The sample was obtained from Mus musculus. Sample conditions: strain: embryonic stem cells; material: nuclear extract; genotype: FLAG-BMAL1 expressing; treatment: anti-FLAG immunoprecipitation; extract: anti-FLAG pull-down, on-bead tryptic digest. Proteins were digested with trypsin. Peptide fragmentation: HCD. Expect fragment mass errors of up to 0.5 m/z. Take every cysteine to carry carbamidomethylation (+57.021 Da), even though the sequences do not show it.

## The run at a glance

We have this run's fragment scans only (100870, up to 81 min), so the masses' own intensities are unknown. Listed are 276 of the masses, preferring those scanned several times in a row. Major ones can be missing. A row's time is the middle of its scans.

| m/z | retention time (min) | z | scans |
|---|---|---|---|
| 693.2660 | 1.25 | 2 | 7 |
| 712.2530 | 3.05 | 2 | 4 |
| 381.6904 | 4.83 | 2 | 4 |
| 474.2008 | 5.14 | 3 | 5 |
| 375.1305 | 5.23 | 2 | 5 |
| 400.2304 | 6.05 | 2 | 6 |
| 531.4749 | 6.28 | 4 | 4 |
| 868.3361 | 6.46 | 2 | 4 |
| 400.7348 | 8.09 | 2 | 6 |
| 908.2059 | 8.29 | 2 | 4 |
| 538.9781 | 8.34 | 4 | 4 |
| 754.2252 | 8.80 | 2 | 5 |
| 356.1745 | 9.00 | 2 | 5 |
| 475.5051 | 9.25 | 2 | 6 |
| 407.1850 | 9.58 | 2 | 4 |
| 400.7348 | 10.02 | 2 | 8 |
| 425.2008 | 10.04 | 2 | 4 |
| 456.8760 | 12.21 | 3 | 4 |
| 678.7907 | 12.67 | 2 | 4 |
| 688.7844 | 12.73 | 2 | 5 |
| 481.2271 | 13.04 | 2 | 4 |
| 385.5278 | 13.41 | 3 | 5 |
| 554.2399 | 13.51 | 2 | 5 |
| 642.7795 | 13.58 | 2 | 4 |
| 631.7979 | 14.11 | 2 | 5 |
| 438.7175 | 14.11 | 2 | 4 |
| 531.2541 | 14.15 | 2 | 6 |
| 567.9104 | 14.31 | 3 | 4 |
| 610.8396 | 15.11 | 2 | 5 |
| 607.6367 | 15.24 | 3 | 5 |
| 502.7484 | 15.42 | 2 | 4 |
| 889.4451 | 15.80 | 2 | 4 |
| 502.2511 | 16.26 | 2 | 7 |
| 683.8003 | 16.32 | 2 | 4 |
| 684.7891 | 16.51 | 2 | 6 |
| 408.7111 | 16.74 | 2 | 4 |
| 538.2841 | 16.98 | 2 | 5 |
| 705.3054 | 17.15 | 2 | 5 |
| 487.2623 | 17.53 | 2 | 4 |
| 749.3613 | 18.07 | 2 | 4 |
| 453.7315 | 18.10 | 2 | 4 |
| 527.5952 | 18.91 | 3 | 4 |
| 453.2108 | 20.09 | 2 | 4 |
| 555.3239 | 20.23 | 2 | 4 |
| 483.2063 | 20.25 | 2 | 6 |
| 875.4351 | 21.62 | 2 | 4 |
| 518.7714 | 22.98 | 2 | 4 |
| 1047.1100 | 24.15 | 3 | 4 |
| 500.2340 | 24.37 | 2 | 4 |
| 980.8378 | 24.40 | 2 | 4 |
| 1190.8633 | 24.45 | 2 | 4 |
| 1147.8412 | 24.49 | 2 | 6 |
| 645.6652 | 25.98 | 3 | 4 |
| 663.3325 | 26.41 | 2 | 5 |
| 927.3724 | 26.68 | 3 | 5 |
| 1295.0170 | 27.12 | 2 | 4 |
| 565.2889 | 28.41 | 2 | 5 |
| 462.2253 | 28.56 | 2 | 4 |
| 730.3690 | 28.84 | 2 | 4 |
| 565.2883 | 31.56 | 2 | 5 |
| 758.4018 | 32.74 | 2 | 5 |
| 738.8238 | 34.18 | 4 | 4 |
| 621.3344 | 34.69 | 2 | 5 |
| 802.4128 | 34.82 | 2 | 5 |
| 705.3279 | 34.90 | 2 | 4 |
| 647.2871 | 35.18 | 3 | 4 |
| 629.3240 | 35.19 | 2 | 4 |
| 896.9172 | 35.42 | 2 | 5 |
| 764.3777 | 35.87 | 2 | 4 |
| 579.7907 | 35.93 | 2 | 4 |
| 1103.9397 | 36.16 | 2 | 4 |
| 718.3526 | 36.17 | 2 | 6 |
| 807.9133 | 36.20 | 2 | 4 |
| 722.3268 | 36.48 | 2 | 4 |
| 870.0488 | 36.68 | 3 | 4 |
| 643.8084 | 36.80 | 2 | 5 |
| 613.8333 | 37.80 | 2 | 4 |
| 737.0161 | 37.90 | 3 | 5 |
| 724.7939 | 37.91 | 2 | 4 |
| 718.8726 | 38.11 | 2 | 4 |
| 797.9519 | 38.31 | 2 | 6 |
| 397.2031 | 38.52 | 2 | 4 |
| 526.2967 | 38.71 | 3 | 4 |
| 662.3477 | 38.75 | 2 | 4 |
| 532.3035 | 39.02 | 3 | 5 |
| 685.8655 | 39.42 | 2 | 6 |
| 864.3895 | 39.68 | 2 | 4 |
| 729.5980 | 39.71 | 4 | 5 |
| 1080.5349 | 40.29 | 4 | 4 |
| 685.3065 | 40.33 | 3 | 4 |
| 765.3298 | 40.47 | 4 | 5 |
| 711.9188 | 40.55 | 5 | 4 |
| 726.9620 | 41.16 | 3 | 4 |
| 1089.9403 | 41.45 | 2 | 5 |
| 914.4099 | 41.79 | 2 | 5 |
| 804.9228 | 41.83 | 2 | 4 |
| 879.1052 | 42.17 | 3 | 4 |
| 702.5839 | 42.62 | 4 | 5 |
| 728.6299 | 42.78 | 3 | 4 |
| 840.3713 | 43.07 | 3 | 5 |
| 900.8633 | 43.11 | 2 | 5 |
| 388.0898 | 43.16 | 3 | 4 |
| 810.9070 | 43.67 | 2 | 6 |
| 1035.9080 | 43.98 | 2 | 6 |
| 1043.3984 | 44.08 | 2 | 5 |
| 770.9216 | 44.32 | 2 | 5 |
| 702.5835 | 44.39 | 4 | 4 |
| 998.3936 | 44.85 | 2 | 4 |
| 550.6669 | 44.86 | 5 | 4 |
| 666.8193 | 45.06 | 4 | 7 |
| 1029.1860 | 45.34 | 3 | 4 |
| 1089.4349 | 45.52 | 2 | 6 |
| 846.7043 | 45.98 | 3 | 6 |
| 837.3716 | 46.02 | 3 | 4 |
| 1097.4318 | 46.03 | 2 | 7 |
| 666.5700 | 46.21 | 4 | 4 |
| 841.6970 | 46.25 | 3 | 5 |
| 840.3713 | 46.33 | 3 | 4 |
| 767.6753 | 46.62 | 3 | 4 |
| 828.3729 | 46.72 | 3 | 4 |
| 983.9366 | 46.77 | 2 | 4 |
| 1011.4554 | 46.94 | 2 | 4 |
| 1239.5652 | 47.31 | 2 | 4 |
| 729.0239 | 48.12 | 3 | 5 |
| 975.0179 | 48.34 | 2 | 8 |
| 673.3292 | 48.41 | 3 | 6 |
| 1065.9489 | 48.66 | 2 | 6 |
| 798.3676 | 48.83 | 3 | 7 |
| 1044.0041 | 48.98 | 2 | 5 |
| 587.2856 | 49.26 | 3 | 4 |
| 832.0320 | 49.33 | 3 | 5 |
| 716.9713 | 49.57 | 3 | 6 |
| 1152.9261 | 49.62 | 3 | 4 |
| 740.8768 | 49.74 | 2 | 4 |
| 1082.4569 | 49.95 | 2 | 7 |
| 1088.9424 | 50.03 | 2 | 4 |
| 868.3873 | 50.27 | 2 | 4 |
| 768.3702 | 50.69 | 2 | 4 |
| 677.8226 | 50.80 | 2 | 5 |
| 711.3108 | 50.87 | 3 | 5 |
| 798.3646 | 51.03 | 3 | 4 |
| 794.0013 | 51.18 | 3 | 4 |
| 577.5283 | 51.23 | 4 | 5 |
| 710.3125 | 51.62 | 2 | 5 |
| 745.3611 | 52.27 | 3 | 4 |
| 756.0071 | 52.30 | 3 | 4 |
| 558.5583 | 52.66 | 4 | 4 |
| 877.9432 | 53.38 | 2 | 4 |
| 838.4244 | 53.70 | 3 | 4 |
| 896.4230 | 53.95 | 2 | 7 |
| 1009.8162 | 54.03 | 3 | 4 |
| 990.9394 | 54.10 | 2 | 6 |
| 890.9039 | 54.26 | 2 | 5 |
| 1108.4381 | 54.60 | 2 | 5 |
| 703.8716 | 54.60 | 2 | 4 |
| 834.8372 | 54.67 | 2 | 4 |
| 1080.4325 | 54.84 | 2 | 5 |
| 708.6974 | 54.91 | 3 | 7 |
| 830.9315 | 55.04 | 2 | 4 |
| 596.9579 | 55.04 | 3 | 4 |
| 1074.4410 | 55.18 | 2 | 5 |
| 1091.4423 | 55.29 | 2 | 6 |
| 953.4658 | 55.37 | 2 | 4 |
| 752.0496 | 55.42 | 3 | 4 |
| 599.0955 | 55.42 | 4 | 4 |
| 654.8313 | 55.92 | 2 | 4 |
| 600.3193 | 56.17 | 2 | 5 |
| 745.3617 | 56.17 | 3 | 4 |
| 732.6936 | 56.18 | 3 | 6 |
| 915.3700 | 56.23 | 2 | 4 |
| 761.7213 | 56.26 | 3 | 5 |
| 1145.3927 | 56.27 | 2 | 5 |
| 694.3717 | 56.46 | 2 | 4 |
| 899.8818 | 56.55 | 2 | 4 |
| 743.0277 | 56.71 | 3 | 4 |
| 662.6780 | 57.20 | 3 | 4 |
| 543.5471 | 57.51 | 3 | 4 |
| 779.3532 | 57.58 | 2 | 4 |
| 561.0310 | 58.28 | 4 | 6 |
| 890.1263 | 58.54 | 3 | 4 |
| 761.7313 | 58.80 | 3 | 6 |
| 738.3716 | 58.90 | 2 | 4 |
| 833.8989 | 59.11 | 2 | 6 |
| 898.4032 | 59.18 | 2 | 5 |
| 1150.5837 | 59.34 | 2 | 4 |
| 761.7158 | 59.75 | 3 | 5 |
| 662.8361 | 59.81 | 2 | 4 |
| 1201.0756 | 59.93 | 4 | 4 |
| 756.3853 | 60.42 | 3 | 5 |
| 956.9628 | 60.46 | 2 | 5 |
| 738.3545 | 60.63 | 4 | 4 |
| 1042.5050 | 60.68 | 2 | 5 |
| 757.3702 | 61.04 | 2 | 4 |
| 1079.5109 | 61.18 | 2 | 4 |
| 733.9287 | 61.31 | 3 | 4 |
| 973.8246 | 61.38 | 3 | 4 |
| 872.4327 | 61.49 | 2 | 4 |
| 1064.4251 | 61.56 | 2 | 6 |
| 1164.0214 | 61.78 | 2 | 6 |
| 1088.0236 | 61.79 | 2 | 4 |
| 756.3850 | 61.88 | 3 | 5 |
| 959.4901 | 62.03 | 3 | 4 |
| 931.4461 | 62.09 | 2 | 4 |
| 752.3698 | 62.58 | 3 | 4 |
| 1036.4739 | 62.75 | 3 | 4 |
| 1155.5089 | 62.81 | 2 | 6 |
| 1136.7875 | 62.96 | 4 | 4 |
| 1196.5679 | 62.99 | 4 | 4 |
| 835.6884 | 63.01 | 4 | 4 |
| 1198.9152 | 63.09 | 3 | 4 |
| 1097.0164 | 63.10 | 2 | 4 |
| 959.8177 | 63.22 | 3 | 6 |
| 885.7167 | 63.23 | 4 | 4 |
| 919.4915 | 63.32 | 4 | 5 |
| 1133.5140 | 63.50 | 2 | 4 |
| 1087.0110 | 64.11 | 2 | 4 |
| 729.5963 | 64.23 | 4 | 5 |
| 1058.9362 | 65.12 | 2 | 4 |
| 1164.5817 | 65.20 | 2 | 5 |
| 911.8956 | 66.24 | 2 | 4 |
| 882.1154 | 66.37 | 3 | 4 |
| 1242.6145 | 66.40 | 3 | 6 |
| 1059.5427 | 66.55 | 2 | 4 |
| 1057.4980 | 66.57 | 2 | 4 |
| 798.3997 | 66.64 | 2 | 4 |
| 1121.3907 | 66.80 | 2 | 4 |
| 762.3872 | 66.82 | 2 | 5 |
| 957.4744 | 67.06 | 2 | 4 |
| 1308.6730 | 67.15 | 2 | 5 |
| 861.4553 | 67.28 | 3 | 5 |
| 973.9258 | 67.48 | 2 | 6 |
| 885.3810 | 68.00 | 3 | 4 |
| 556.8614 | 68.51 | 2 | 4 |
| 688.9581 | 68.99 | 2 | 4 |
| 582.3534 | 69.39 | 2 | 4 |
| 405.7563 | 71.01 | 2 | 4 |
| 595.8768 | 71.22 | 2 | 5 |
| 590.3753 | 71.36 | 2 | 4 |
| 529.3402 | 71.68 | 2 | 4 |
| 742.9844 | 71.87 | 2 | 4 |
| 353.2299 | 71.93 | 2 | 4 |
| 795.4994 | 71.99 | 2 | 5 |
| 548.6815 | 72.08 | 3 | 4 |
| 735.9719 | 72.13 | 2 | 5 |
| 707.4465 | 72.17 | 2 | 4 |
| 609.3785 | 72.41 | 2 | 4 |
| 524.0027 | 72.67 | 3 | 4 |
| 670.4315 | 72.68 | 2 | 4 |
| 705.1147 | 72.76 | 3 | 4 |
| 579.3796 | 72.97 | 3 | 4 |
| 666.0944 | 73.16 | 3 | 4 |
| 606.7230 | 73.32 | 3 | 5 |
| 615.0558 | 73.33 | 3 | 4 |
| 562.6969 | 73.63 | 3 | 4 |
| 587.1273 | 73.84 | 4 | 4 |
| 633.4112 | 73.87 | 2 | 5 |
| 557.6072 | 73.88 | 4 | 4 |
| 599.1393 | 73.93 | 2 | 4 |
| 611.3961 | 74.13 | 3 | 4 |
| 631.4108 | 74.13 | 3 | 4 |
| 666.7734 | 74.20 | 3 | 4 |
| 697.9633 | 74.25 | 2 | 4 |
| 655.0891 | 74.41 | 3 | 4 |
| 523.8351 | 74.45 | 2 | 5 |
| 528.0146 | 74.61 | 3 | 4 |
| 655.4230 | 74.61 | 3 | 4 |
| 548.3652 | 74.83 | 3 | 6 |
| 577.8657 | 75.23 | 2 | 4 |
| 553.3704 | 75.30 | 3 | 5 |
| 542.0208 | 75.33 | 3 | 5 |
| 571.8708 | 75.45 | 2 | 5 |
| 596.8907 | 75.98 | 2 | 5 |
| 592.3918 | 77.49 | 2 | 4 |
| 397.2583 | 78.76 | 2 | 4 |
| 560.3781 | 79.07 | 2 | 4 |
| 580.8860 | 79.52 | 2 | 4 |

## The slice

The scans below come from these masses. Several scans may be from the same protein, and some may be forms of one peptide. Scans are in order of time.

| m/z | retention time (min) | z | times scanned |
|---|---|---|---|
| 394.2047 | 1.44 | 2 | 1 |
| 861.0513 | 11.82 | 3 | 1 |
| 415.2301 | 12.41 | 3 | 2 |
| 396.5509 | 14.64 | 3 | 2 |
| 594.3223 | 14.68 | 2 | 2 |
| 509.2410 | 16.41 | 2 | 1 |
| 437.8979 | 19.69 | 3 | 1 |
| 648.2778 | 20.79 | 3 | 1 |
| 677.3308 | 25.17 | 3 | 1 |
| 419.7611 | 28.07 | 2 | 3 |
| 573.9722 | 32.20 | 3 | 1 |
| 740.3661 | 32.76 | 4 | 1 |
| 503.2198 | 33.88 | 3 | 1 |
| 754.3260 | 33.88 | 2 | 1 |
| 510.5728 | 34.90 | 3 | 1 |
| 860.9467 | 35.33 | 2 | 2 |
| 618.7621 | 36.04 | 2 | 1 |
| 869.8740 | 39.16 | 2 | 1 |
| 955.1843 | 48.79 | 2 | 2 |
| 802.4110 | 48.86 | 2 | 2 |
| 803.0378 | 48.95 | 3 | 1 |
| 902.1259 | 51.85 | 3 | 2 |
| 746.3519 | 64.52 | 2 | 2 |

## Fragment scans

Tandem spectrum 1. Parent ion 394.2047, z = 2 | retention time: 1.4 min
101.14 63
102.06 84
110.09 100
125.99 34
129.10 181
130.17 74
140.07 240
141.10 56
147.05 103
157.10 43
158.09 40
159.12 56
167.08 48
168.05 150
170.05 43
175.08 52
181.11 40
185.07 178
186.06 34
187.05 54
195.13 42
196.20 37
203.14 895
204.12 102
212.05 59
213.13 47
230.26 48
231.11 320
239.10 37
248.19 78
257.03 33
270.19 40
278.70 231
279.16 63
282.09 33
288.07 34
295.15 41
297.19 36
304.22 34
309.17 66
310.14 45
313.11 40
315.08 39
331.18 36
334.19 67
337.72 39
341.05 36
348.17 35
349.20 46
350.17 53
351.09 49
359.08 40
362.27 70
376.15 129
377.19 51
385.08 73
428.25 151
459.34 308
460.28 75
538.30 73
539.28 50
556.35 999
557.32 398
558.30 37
Peak identities: y1 +K (147.05) | y2 +T (248.19) | y3 +N (362.27) | y4 +P (459.34) | y5 +P (556.35) | y5(2+) (278.70) | b2 +TE (231.11) | y1-18 (129.10) | y5-18 (538.30) | a2 (203.14) | y4 isotope (460.28) | y5 isotope (557.32)
Best hit: TEPPNTK isolated at M+1
Reliability: confident
Alternatives: -
Protein: Dual specificity protein kinase CLK2 (Clk2, O35491)

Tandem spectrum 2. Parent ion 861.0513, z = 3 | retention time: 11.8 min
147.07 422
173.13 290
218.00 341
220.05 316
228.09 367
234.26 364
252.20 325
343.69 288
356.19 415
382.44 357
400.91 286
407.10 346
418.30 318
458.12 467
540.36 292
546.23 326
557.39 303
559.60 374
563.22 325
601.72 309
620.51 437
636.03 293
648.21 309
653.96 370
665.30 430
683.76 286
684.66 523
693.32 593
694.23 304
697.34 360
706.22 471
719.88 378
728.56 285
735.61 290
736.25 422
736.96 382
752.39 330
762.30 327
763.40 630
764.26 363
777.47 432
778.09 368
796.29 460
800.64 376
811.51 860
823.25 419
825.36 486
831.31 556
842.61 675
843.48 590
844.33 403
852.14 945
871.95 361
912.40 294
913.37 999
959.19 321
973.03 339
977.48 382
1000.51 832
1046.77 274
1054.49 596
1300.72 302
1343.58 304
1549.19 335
Peak identities: none
Best hit: unassigned

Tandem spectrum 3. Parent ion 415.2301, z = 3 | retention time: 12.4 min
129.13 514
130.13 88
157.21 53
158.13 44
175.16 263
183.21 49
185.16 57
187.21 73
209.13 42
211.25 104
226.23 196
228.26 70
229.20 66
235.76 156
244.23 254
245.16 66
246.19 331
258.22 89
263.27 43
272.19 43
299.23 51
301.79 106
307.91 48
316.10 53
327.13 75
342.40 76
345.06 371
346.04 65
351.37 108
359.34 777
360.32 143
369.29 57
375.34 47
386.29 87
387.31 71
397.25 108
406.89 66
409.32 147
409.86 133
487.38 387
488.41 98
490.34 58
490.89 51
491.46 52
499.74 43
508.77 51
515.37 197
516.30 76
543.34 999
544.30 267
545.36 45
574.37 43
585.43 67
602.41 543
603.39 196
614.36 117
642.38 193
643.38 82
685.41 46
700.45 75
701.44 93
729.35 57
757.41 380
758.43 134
Peak identities: y1 +R (175.16) | y2 +A (246.19) | y3 +L (359.34) | y4 +K (487.38) | y4(2+) (244.23) | y5 +D (602.41) | y5(2+) (301.79) | y6 +V (701.44) | y6(2+) (351.37) | y9(2+) +GEE (508.77) | b5 (543.34) | b5(2+) (272.19) | b6 +V (642.38) | b7 +D (757.41) | y1-18 (157.21) | y5-17 (585.43) | b2-17 (211.25) | b4-17 (397.25) | a4 (386.29) | precursor-18(3+) (409.32) | y3 isotope (360.32) | y4 isotope (488.41) | b5 isotope (544.30) | y5 isotope (603.39) | b6 isotope (643.38) | b7 isotope (758.43)
Best hit: ARGEEVDKLAR
Reliability: confident
Alternatives: -
Protein: Pre-mRNA-splicing factor CWC22 homolog (Cwc22, Q8C5N3)

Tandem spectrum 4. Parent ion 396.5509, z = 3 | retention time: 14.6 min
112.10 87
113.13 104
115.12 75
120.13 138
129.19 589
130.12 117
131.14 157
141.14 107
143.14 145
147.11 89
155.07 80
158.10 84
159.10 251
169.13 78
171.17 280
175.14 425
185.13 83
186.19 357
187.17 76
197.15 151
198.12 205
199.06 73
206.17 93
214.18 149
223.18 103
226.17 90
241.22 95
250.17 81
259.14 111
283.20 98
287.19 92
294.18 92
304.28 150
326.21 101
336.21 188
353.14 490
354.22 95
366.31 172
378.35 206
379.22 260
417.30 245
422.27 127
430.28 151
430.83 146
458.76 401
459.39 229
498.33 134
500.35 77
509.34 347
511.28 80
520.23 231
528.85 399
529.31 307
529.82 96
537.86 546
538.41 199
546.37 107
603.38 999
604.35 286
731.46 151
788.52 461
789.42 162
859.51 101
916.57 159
Peak identities: y1 +R (175.14) | y2 +E (304.28) | y3 +L (417.30) | y4 +E (546.37) | y5 +G (603.38) | y6 +K (731.46) | y6(2+) (366.31) | y7 +G (788.52) | y8 +A (859.51) | y8(2+) (430.28) | y9 +G (916.57) | y9(2+) (458.76) | y10(2+) +T (509.34) | y11(2+) +G (537.86) | b2 +LG (171.17) | y1-17 (158.10) | y10-18(2+) (500.35) | y11-18(2+) (528.85) | b11-18(2+) (498.33) | a2 (143.14) | y2-17 or y8(3+) (287.19) | y5 isotope (604.35) | y7 isotope (789.42)
Best hit: LGTGAGKGELER
Reliability: confident
Alternatives: -
Protein: Serine/arginine-rich splicing factor 7 (Srsf7, Q8BL97)

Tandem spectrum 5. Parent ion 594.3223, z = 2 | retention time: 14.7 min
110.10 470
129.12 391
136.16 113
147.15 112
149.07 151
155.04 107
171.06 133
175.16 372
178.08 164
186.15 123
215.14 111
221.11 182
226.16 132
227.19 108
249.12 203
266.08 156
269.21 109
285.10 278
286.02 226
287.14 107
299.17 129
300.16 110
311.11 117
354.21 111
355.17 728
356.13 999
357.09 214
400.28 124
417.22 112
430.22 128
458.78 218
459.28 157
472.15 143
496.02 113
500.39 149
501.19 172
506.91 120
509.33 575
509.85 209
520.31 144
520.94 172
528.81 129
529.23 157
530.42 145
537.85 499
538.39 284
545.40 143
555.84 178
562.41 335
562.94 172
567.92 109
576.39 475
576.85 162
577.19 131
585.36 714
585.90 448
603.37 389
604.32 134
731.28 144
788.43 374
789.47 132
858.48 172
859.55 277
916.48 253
The same neutral mass as scan 4, in a different charge state and at about the same time. The peaks in common include that scan's y5, y7, y8, y8(2+), y9, y9(2+), y10(2+) and y11(2+).
Peak identities: y1 +R (175.16) | y3 +LE (417.22) | y5 +GE (603.37) | y7 +GK (788.43) | y8 +A (859.55) | y8(2+) (430.22) | y9 +G (916.48) | y9(2+) (458.78) | y10(2+) +T (509.33) | y11(2+) +G (537.85) | b2 +LG (171.06) | b5 +TGA (400.28) | b4-18 (311.11) | y5 isotope (604.32) | y7 isotope (789.47)
Best hit: LGTGAGKGELER
Reliability: confident
Alternatives: -
Protein: Serine/arginine-rich splicing factor 7 (Srsf7, Q8BL97)

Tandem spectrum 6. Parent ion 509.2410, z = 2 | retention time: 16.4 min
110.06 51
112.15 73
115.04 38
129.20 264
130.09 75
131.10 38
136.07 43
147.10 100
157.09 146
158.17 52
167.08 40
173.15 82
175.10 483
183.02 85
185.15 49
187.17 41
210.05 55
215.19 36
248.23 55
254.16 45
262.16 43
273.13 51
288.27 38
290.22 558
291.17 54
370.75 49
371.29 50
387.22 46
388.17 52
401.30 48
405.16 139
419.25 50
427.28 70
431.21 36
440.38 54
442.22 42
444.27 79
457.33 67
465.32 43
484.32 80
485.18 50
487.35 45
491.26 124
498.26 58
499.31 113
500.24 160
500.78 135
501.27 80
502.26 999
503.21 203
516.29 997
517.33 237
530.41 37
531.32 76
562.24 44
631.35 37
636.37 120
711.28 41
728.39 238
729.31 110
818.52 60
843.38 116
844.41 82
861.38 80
Peak identities: y1 +R (175.10) | y2 +D (290.22) | y3 +N(deam) (405.16) | y4 +P (502.26) | y7 +PFD (861.38) | y7(2+) (431.21) | b2 +RP (254.16) | b3 +F (401.30) | b4 +D (516.29) | b6 +PN(deam) (728.39) | b7 +D (843.38) | y1-18 (157.09) | y2-17 (273.13) | y3-18 (387.22) | y3-17 (388.17) | y4-18 (484.32) | b4-18 (498.26) | b4-17 (499.31) | b6-17 (711.28) | a1 (129.20) | precursor-18(2+) (500.24) | y4 isotope (503.21) | b4 isotope (517.33) | b6 isotope (729.31)
Best hit: RPFDPN(deam)DR
Reliability: confident
Alternatives: -
Protein: Serine/arginine-rich splicing factor 7 (Srsf7, Q8BL97)

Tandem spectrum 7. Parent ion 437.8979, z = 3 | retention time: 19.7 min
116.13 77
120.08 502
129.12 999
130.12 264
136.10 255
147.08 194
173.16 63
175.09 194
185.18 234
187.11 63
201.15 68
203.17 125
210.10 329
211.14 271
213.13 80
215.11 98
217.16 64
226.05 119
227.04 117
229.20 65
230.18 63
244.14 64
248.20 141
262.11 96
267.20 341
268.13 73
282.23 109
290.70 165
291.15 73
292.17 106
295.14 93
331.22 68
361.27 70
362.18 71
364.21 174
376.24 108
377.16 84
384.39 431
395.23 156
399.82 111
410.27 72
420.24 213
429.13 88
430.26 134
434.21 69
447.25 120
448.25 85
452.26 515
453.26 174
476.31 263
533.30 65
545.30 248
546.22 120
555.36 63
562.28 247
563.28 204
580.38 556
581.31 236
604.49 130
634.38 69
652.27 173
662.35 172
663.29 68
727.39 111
Peak identities: y1 +K (147.08) | y2 +T (248.20) | y3 +I (361.27) | y4 +D (476.31) | y5 +K (604.49) | y6(2+) +Y (384.39) | y7(3+) +D (295.14) | y9(2+) +KV (555.36) | y10(3+) +S (399.82) | b2 +DS (203.17) | b3 +K (331.22) | b4 +V (430.26) | b5 +D (545.30) | y1-18 (129.12) | b2-18 (185.18) | a2 (175.09) | immonium Y (136.10) | b5 isotope (546.22)
Best hit: DSKVDYKDITK
Reliability: confident
Alternatives: -
Protein: Zinc finger protein 638 (Znf638, Q61464)

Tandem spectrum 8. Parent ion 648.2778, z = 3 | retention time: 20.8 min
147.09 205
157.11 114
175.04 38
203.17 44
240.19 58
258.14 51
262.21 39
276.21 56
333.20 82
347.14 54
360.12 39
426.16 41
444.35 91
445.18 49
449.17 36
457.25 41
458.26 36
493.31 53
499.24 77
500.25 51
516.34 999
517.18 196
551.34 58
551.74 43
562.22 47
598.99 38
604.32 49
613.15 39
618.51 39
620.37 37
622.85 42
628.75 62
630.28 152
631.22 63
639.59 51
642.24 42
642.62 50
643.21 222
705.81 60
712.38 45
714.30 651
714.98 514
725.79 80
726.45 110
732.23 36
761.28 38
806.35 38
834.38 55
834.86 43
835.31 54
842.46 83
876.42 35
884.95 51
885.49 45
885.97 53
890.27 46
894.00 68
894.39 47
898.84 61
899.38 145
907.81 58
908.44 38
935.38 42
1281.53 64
Peak identities: y1 +K (147.09) | y2 +E (276.21) | y3 +G (333.20) | y4 +C (493.31) | y8(2+) (551.34) | y10(3+) +ND (444.35) | y11(2+) +P (714.30) | y14(2+) +PFD (894.00) | b4 (516.34) | b7 +PND (842.46) | b11(2+) (725.79) | b13(2+) +CG (834.38) | b14(2+) +E (898.84) | y5-18 (604.32) | b4-17 (499.24) | b4 isotope (517.18)
Best hit: RPFDPNDRCYECGEK
Reliability: confident
Alternatives: -
Protein: Serine/arginine-rich splicing factor 7 (Srsf7, Q8BL97)

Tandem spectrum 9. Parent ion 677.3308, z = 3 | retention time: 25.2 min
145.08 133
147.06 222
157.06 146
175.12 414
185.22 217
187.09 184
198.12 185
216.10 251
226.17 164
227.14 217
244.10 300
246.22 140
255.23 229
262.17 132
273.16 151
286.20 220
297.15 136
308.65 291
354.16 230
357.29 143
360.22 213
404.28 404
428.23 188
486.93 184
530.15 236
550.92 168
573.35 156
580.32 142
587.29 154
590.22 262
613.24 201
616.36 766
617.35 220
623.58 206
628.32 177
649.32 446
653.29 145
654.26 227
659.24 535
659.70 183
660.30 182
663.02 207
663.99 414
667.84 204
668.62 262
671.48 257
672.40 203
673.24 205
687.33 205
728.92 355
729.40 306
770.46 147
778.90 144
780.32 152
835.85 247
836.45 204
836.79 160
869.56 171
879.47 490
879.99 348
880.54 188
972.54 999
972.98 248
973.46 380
Peak identities: y1 +R (175.12) | y2 +S (262.17) | y4 +AA (404.28) | y6 +PD (616.36) | y10 (972.54) | y10(2+) (486.93) | y11(2+) +K (550.92) | y14(2+) +LQD (728.92) | y15(2+) +V (778.90) | y16(2+) +D (835.85) | y17(2+) +S (879.47) | b2 +GS (145.08) | b3 +Q (273.16) | b4 +S (360.22) | b10(2+) (530.15) | b3-18 (255.23) | y7 or b7 (687.33) | precursor-18(3+) (671.48) | y6 isotope (617.35)
Best hit: GSQSDVLQDKPSTAPDAASR
Reliability: confident
Alternatives: -
Protein: G2 and S phase-expressed protein 1 (Gtse1, Q8R080)

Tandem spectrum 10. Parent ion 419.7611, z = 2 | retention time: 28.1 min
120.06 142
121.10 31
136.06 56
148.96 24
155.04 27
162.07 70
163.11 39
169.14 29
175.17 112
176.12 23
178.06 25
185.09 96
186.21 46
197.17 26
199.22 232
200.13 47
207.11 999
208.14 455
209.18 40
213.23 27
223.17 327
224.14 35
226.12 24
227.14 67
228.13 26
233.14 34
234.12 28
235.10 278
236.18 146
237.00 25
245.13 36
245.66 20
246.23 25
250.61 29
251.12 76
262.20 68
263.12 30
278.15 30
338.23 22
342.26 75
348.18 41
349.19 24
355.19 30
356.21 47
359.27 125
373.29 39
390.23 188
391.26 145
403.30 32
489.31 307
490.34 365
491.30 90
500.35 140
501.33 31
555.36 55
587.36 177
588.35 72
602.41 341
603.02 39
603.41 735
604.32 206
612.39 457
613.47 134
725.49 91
Peak identities: y1 +R (175.17) | y2 +S (262.20) | y3 +P (359.27) | y5 +PV (555.36) | y6 +G (612.39) | y7 +L (725.49) | b2 +IL (227.14) | y2-17 (245.13) | y3-17 (342.26) | a2 (199.22) | y6 isotope (613.47)
Best hit: ILGPVPSR
Reliability: fairly confident
Alternatives: -
Protein: Dual specificity protein kinase CLK2 (Clk2, O35491)

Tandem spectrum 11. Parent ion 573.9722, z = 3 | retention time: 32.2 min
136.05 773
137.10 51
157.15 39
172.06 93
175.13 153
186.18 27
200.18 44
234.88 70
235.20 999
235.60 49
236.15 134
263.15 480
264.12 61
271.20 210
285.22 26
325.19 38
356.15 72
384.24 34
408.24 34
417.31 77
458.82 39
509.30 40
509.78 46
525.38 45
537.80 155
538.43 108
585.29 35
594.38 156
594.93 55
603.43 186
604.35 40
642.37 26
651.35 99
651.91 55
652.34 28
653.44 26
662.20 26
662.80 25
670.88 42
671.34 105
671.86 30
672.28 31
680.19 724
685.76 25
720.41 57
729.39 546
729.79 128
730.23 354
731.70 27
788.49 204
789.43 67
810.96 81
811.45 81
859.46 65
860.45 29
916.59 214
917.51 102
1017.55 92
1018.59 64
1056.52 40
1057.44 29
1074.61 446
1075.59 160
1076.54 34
Against scan 4, the neutral mass is about 532.26 Da heavier. Shared peaks include scan 4's y3, y5, y7, y8, y9, y9(2+), y10(2+) and y11(2+).
Peak identities: y1 +R (175.13) | y3 +LE (417.31) | y5 +GE (603.43) | y7 +GK (788.49) | y8 +A (859.46) | y9 +G (916.59) | y9(2+) (458.82) | y10 +T (1017.55) | y10(2+) (509.30) | y11 +G (1074.61) | y11(2+) (537.80) | y12(2+) +L (594.38) | y13(2+) +N (651.35) | y14(2+) +G (680.19) | y15(2+) +V (729.39) | y16(2+) +Y (810.96) | b2 +VY (263.15) | y1-18 (157.15) | a2 (235.20) | immonium Y (136.05) | y5 isotope (604.35) | y7 isotope (789.43) | y8 isotope (860.45) | y9 isotope (917.51) | y10 isotope (1018.59) | y11 isotope (1075.59)
Best hit: VYVGNLGTGAGKGELER
Reliability: confident
Alternatives: -
Protein: Serine/arginine-rich splicing factor 7 (Srsf7, Q8BL97)

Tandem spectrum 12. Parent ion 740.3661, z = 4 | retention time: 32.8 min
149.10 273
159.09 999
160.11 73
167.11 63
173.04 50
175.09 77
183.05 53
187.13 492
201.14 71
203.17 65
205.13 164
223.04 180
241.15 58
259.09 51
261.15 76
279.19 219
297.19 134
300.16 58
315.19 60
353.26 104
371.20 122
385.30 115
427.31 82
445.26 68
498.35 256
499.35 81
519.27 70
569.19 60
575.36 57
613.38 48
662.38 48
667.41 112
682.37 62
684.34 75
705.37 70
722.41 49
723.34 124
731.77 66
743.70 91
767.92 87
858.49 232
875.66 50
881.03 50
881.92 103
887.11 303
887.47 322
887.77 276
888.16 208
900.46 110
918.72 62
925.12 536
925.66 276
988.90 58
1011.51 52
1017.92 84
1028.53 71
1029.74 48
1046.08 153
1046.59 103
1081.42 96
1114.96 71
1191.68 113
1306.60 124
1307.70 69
Peak identities: y1 +R (175.09) | y3 +PI (385.30) | y4 +L (498.35) | y5 +D (613.38) | y6 +A (684.34) | y8 +SE (900.46) | y9 +Q (1028.53) | y10 +Y (1191.68) | y11 +D (1306.60) | y17(2+) (988.90) | y18(2+) +G (1017.92) | y19(2+) +G (1046.08) | y20(3+) +H (743.70) | y25(3+) (887.47) | y26(3+) +I (925.12) | b2 +SV (187.13) | b3 +I (300.16) | y6-17 (667.41) | y9-17 (1011.51) | a2 (159.09) | y4 isotope (499.35) | y11 isotope (1307.70)
Best hit: SVISSADAHGGPTESKKDYQSEADLPIR
Reliability: confident
Alternatives: -
Protein: Zinc finger protein 638 (Znf638, Q61464)

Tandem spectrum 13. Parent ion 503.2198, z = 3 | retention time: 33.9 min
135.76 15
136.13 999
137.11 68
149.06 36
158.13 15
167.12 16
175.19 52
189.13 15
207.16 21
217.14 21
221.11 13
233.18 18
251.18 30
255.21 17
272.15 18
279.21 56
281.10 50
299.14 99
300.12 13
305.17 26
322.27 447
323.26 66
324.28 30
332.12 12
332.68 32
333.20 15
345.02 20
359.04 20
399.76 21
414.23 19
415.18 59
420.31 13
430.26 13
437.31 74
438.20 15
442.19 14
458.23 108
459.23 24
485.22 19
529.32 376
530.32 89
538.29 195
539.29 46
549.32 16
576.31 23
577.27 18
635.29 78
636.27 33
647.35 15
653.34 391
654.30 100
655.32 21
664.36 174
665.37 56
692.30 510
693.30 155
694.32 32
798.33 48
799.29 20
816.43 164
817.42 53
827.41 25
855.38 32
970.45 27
Peak identities: y1 +R (175.19) | y2 +F (322.27) | y3 +D (437.31) | y4 +T (538.29) | y5 +D (653.34) | y6 +Y (816.43) | b4 (458.23) | b5 +A (529.32) | b6 +Y (692.30) | b7 +Y (855.38) | b8 +D (970.45) | y5-18 (635.29) | y6-18(2+) (399.76) | a6 (664.36) | immonium Y (136.13) | y3 isotope (438.20) | b4 isotope (459.23) | b5 isotope (530.32) | y4 isotope (539.29) | y5-18 isotope (636.27) | y5 isotope (654.30) | b6 isotope (693.30) | y6 isotope (817.42)
Best hit: DRGEAYYDTDFR
Reliability: confident
Alternatives: -
Protein: Dual specificity protein kinase CLK2 (Clk2, O35491)

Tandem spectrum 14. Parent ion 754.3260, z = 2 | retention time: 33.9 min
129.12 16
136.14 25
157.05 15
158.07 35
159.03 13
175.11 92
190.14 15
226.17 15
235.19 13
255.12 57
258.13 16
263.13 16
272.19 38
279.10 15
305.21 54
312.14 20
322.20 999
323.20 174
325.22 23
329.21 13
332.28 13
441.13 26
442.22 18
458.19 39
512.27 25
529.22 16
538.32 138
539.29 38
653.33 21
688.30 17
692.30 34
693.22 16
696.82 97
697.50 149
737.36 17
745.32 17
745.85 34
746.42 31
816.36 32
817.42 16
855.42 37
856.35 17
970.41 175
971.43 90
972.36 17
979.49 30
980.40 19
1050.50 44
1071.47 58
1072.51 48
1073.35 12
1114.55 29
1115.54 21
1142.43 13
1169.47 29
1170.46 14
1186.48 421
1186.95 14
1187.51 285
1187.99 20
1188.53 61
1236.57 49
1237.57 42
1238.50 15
The same neutral mass as scan 13, at another charge and at about the same time. Shared peaks include that scan's b6, b7, b8, y1, y2, y4, y5 and y6.
Peak identities: y1 +R (175.11) | y2 +F (322.20) | y4 +TD (538.32) | y5 +D (653.33) | y6 +Y (816.36) | y7 +Y (979.49) | y8 +A (1050.50) | y10 +GE (1236.57) | y11(2+) +R (696.82) | b2 +DR (272.19) | b4 +GE (458.19) | b6 +AY (692.30) | b7 +Y (855.42) | b8 +D (970.41) | b9 +T (1071.47) | b10 +D (1186.48) | y1-17 (158.07) | y2-17 (305.21) | b2-17 (255.12) | b3-17 (312.14) | b4-17 (441.13) | b5-17 (512.27) | b10-17 (1169.47) | immonium Y (136.14) | y4 isotope (539.29) | b6 isotope (693.22) | y6 isotope (817.42) | b7 isotope (856.35) | b8 isotope (971.43) | y7 isotope (980.40) | b9 isotope (1072.51) | b10-17 isotope (1170.46) | y10 isotope (1237.57)
Best hit: DRGEAYYDTDFR
Reliability: confident
Alternatives: -
Protein: Dual specificity protein kinase CLK2 (Clk2, O35491)

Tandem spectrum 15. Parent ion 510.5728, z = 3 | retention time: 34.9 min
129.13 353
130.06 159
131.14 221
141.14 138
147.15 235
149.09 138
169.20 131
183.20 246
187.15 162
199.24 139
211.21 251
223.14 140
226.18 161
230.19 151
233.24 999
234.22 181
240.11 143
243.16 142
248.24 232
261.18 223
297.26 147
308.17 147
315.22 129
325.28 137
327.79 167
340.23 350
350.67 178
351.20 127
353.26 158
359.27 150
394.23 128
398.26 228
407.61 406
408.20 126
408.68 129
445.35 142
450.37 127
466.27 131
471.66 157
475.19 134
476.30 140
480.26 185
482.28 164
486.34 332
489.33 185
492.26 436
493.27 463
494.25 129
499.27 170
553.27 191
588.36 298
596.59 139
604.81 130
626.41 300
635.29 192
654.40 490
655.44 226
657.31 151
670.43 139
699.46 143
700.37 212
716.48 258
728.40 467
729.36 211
Peak identities: y1 +K (147.15) | y7 (716.48) | y13(2+) (657.31) | b5 (492.26) | y1-18 (129.13) | y8(2+) or b8(2+) (407.61)
Best hit: ESSTSQPPSQAGPQ(deam)K
Reliability: doubtful
Alternatives: ESSTSQPPSQ(deam)AGPQK [doubtful]
The peaks do not settle the modification site.
Protein: G2 and S phase-expressed protein 1 (Gtse1, Q8R080), if the peptide is right

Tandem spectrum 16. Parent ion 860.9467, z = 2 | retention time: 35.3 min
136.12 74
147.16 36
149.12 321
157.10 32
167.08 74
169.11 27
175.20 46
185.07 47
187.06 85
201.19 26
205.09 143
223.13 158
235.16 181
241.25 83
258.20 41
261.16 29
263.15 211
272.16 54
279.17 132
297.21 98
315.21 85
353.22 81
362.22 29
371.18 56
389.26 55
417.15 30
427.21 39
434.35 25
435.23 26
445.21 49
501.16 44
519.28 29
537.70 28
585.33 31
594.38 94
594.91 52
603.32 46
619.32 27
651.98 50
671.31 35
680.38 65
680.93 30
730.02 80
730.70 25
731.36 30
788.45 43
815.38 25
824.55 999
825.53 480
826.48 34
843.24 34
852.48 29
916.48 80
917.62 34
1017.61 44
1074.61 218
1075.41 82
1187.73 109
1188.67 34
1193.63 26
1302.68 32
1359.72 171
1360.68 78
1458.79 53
Relative to scan 11, this peptide measures about 0.98 Da heavier. The peaks in common include scan 11's b2, y1, y3, y5, y10, y11, y12(2+) and y14(2+).
Peak identities: y1 +R (175.20) | y3 +LE (417.15) | y5 +GE (603.32) | y6 +K (731.36) | y10 (1017.61) | y11 +G (1074.61) | y12 +L (1187.73) | y12(2+) (594.38) | y13 +N(deam) (1302.68) | y13(2+) (651.98) | y14 +G (1359.72) | y14(2+) (680.38) | y15 +V (1458.79) | y15(2+) (730.02) | b2 +VY (263.15) | b3 +V (362.22) | y1-18 (157.10) | a2 (235.16) | a6 (619.32) | immonium Y (136.12) | y11 isotope (1075.41) | y12 isotope (1188.67) | y14 isotope (1360.68)
Best hit: VYVGN(deam)LGTGAGKGELER
Reliability: confident
Alternatives: -
Protein: Serine/arginine-rich splicing factor 7 (Srsf7, Q8BL97)

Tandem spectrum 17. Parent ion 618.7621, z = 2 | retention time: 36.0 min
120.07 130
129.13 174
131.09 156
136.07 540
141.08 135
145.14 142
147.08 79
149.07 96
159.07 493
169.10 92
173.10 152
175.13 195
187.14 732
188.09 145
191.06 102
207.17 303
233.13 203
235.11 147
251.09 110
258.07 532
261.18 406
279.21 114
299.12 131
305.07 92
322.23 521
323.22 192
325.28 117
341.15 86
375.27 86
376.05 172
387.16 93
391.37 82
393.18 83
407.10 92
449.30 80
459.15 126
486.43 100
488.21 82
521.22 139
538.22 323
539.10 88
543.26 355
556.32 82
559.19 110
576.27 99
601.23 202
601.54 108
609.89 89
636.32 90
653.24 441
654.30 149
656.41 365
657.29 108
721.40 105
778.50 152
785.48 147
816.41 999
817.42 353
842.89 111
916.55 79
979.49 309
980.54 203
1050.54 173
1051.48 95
Against scan 14, the neutral mass is about 271.13 Da lighter. The peaks in common include that scan's y1, y2, y4, y5, y6, y7 and y8. Shifted by that mass: that scan's b4 to 187.14 (b2 here).
Peak identities: y1 +R (175.13) | y2 +F (322.23) | y4 +TD (538.22) | y5 +D (653.24) | y6 +Y (816.41) | y7 +Y (979.49) | y8 +A (1050.54) | b2 +GE (187.14) | b3 +A (258.07) | y5-17 (636.32) | b2-18 (169.10) | a2 (159.07) | a4 (393.18) | a5 (556.32) | precursor-18(2+) (609.89) | immonium F (120.07) | immonium Y (136.07) | y4 isotope (539.10) | y5 isotope (654.30) | y6 isotope (817.42) | y7 isotope (980.54) | y8 isotope (1051.48)
Best hit: GEAYYDTDFR
Reliability: confident
Alternatives: -
Protein: Dual specificity protein kinase CLK2 (Clk2, O35491)

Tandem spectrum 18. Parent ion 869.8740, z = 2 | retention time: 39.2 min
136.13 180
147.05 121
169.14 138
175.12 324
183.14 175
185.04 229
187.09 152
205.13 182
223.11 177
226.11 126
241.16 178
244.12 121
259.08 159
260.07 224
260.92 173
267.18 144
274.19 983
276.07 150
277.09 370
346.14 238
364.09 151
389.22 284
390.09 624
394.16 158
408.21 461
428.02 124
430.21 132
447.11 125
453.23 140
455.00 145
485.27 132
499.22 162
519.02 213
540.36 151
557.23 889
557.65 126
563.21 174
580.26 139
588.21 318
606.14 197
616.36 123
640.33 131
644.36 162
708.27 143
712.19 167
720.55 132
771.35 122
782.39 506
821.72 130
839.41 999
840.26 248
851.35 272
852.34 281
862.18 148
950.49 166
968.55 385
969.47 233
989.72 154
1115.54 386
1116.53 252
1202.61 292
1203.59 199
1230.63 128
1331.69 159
Peak identities: y1 +R (175.12) | y2 +V (274.19) | y3 +D (389.22) | y5 +PA (557.23) | y7 +PQ (782.39) | y8 +G (839.41) | y9 +E (968.55) | y10 +F (1115.54) | y11 +S (1202.61) | y12 +E (1331.69) | b2 +EM(ox) (277.09) | b3 +M (408.21) | b6 +ESF (771.35) | y9-18 (950.49) | b2-18 (259.08) | b3-18 (390.09) | b5-18 (606.14) | y8 isotope (840.26) | y9 isotope (969.47) | y10 isotope (1116.53) | y11 isotope (1203.59)
Best hit: EM(ox)MESFEGPQPADVR
Reliability: confident
Alternatives: -
Protein: RNA-binding protein 5 (Rbm5, Q91YE7)

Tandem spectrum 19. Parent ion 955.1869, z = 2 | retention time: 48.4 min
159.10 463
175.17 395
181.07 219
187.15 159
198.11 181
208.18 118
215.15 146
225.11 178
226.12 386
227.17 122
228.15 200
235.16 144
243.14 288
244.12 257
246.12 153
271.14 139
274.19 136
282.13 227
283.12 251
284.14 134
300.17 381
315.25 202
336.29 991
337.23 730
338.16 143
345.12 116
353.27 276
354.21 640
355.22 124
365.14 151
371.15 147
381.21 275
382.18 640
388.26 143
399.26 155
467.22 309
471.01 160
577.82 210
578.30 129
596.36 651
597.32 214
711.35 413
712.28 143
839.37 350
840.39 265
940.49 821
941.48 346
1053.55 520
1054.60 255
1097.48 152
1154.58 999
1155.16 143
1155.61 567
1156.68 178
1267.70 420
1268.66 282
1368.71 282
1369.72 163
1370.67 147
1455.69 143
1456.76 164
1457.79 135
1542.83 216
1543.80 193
Peak identities: none
Best hit: unassigned

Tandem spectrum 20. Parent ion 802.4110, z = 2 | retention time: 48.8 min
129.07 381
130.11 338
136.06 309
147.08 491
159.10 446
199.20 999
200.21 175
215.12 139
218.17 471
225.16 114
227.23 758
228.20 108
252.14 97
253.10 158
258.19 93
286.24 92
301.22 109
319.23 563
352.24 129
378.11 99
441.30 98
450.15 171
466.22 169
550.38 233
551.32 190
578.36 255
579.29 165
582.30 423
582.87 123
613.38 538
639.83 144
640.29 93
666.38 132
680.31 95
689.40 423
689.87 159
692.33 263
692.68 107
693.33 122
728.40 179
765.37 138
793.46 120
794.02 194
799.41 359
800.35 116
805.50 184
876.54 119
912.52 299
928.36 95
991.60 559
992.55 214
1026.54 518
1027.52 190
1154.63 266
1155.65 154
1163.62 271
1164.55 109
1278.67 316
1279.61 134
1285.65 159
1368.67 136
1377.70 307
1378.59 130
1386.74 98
Peak identities: y1 +K (147.08) | y2 +A (218.17) | y3 +T (319.23) | y4 +M (450.15) | y5 +Y (613.38) | y6 +D (728.40) | y7 +A (799.41) | y8 +I (912.52) | y9 +N (1026.54) | y10 +H (1163.62) | y10(2+) (582.30) | y11 +D (1278.67) | y11(2+) (639.83) | y12 +V (1377.70) | y12(2+) (689.40) | b2 +LI (227.23) | b4 +VD (441.30) | b5 +H (578.36) | b6 +N (692.33) | b7 +I (805.50) | b8 +A (876.54) | b9 +D (991.60) | b10 +Y (1154.63) | b11 +M (1285.65) | b12 +T (1386.74) | y1-18 (129.07) | y3-18 (301.22) | b12-18 (1368.67) | a2 (199.20) | a5 (550.38) | precursor-18(2+) (793.46) | immonium Y (136.06) | y7 isotope (800.35) | b9 isotope (992.55) | y9 isotope (1027.52) | b10 isotope (1155.65) | y10 isotope (1164.55) | y11 isotope (1279.61) | y12 isotope (1378.59)
Best hit: LIVDHNIADYMTAK
Reliability: confident
Alternatives: -
Protein: Pre-mRNA-processing-splicing factor 8 (Prpf8, Q99PV0)

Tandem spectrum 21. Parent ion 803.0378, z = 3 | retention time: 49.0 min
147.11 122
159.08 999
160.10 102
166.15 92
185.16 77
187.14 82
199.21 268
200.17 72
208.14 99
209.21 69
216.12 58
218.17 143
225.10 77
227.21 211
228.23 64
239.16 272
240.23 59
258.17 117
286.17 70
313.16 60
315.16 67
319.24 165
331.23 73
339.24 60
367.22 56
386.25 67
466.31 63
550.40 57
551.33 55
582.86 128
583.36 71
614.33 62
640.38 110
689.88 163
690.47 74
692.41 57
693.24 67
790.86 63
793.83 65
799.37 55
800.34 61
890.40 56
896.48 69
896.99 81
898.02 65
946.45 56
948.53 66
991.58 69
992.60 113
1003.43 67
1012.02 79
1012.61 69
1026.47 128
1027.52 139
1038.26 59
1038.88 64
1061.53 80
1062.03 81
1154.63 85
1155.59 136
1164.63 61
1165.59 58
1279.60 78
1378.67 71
Peak identities: none
Best hit: unidentified

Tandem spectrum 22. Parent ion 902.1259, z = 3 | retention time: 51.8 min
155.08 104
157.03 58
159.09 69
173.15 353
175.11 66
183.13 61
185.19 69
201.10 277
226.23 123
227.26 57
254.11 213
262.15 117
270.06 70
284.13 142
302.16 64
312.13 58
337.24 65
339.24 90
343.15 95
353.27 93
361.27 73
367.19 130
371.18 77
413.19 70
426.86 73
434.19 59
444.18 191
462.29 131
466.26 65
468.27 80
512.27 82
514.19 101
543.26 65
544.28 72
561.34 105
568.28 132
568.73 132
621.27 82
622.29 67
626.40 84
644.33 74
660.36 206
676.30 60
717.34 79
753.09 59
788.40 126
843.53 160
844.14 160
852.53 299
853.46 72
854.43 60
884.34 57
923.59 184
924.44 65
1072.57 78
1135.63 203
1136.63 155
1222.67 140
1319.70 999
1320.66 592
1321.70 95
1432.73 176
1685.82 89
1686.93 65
Peak identities: y1 +R (175.11) | y2 +H (312.13) | y3 +T (413.19) | y4 +T (514.19) | y7 +PQI (852.53) | y7(2+) (426.86) | y8 +A (923.59) | y10 +PD (1135.63) | y10(2+) (568.28) | y11 +S (1222.67) | y12 +P (1319.70) | y12(2+) (660.36) | y13 +L (1432.73) | y16 +PGV (1685.82) | y16(2+) (843.53) | y20(2+) (1072.57) | b2 +TV (201.10) | b3 +T (302.16) | b4 +C (462.29) | b5 +V (561.34) | b2-18 (183.13) | b3-18 (284.13) | b4-18 (444.18) | b5-18 (543.26) | b5-17 (544.28) | b6-18 (644.33) | a2 (173.15) | y7 isotope (853.46) | y8 isotope (924.44) | y10 isotope (1136.63) | y12 isotope (1320.66) | y16 isotope (1686.93)
Best hit: TVTCVTVEEPGVLPSPDAPQITTHR
Reliability: confident
Alternatives: -
Protein: PHD and RING finger domain-containing protein 1 (Phrf1, A6H619)

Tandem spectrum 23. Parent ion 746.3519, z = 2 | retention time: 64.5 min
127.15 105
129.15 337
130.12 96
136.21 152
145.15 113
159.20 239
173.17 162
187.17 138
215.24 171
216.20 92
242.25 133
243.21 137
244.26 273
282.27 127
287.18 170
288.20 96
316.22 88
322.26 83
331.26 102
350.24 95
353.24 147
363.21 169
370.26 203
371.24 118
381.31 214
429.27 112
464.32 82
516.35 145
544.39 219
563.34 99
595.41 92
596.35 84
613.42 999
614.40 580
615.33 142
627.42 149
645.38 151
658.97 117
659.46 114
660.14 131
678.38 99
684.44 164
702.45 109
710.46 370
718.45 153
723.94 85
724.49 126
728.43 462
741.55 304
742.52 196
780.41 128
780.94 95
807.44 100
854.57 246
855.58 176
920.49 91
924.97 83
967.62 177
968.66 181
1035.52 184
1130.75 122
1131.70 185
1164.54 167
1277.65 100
Peak identities: y4 (563.34) | y5 +D (678.38) | y6 +E (807.44) | y7 +L (920.49) | y8 +D (1035.52) | y9 +E (1164.54) | y10 +L (1277.65) | b2 +LT (215.24) | a2 (187.17) | a4 (429.27) | a5 (544.39) | immonium W (159.20)
Best hit: LTLEDLEDSWDR
Reliability: fairly confident
Alternatives: -
Protein: Pre-mRNA-processing-splicing factor 8 (Prpf8, Q99PV0)

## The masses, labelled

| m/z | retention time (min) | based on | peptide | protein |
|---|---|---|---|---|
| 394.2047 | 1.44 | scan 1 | TEPPNTK isolated at M+1 | Clk2 |
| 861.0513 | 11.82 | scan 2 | not assigned | - |
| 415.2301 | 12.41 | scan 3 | ARGEEVDKLAR | Cwc22 |
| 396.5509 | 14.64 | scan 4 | LGTGAGKGELER | Srsf7 |
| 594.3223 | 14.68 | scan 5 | LGTGAGKGELER | Srsf7 |
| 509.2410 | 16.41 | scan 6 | RPFDPN(deam)DR | Srsf7 |
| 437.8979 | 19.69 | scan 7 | DSKVDYKDITK | Znf638 |
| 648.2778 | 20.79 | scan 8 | RPFDPNDRCYECGEK | Srsf7 |
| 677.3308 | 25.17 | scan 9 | GSQSDVLQDKPSTAPDAASR | Gtse1 |
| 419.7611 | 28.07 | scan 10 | ILGPVPSR | Clk2 |
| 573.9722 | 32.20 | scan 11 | VYVGNLGTGAGKGELER | Srsf7 |
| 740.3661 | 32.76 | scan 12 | SVISSADAHGGPTESKKDYQSEADLPIR | Znf638 |
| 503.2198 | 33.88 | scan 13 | DRGEAYYDTDFR | Clk2 |
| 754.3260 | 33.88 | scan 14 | DRGEAYYDTDFR | Clk2 |
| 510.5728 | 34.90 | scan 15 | ESSTSQPPSQAGPQ(deam)K (only a guess) | Gtse1, if the peptide is right |
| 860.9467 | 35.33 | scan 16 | VYVGN(deam)LGTGAGKGELER | Srsf7 |
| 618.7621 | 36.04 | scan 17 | GEAYYDTDFR | Clk2 |
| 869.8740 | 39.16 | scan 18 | EM(ox)MESFEGPQPADVR | Rbm5 |
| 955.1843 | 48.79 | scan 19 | not assigned | - |
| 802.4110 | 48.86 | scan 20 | LIVDHNIADYMTAK | Prpf8 |
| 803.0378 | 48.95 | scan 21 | not assigned | - |
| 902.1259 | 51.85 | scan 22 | TVTCVTVEEPGVLPSPDAPQITTHR | Phrf1 |
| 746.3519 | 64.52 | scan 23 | LTLEDLEDSWDR | Prpf8 |

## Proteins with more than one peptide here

- Scans 1, 10, 13, 14 and 17: 4 peptides of Dual specificity protein kinase CLK2 (Clk2, O35491). These scans cover residues 85-96, 395-402 and 483-489 of its 499 residues.
- Scans 4, 5, 6, 8, 11 and 16: 4 peptides of Serine/arginine-rich splicing factor 7 (Srsf7, Q8BL97). These scans cover residues 42-58 and 127-141 of its 267 residues.
- Scans 7 and 12: 2 peptides of Zinc finger protein 638 (Znf638, Q61464). These scans cover residues 353-380 and 1475-1485 of its 1960 residues.
- Scans 20 and 23: 2 peptides of Pre-mRNA-processing-splicing factor 8 (Prpf8, Q99PV0). These scans cover residues 999-1012 and 1403-1414 of its 2335 residues.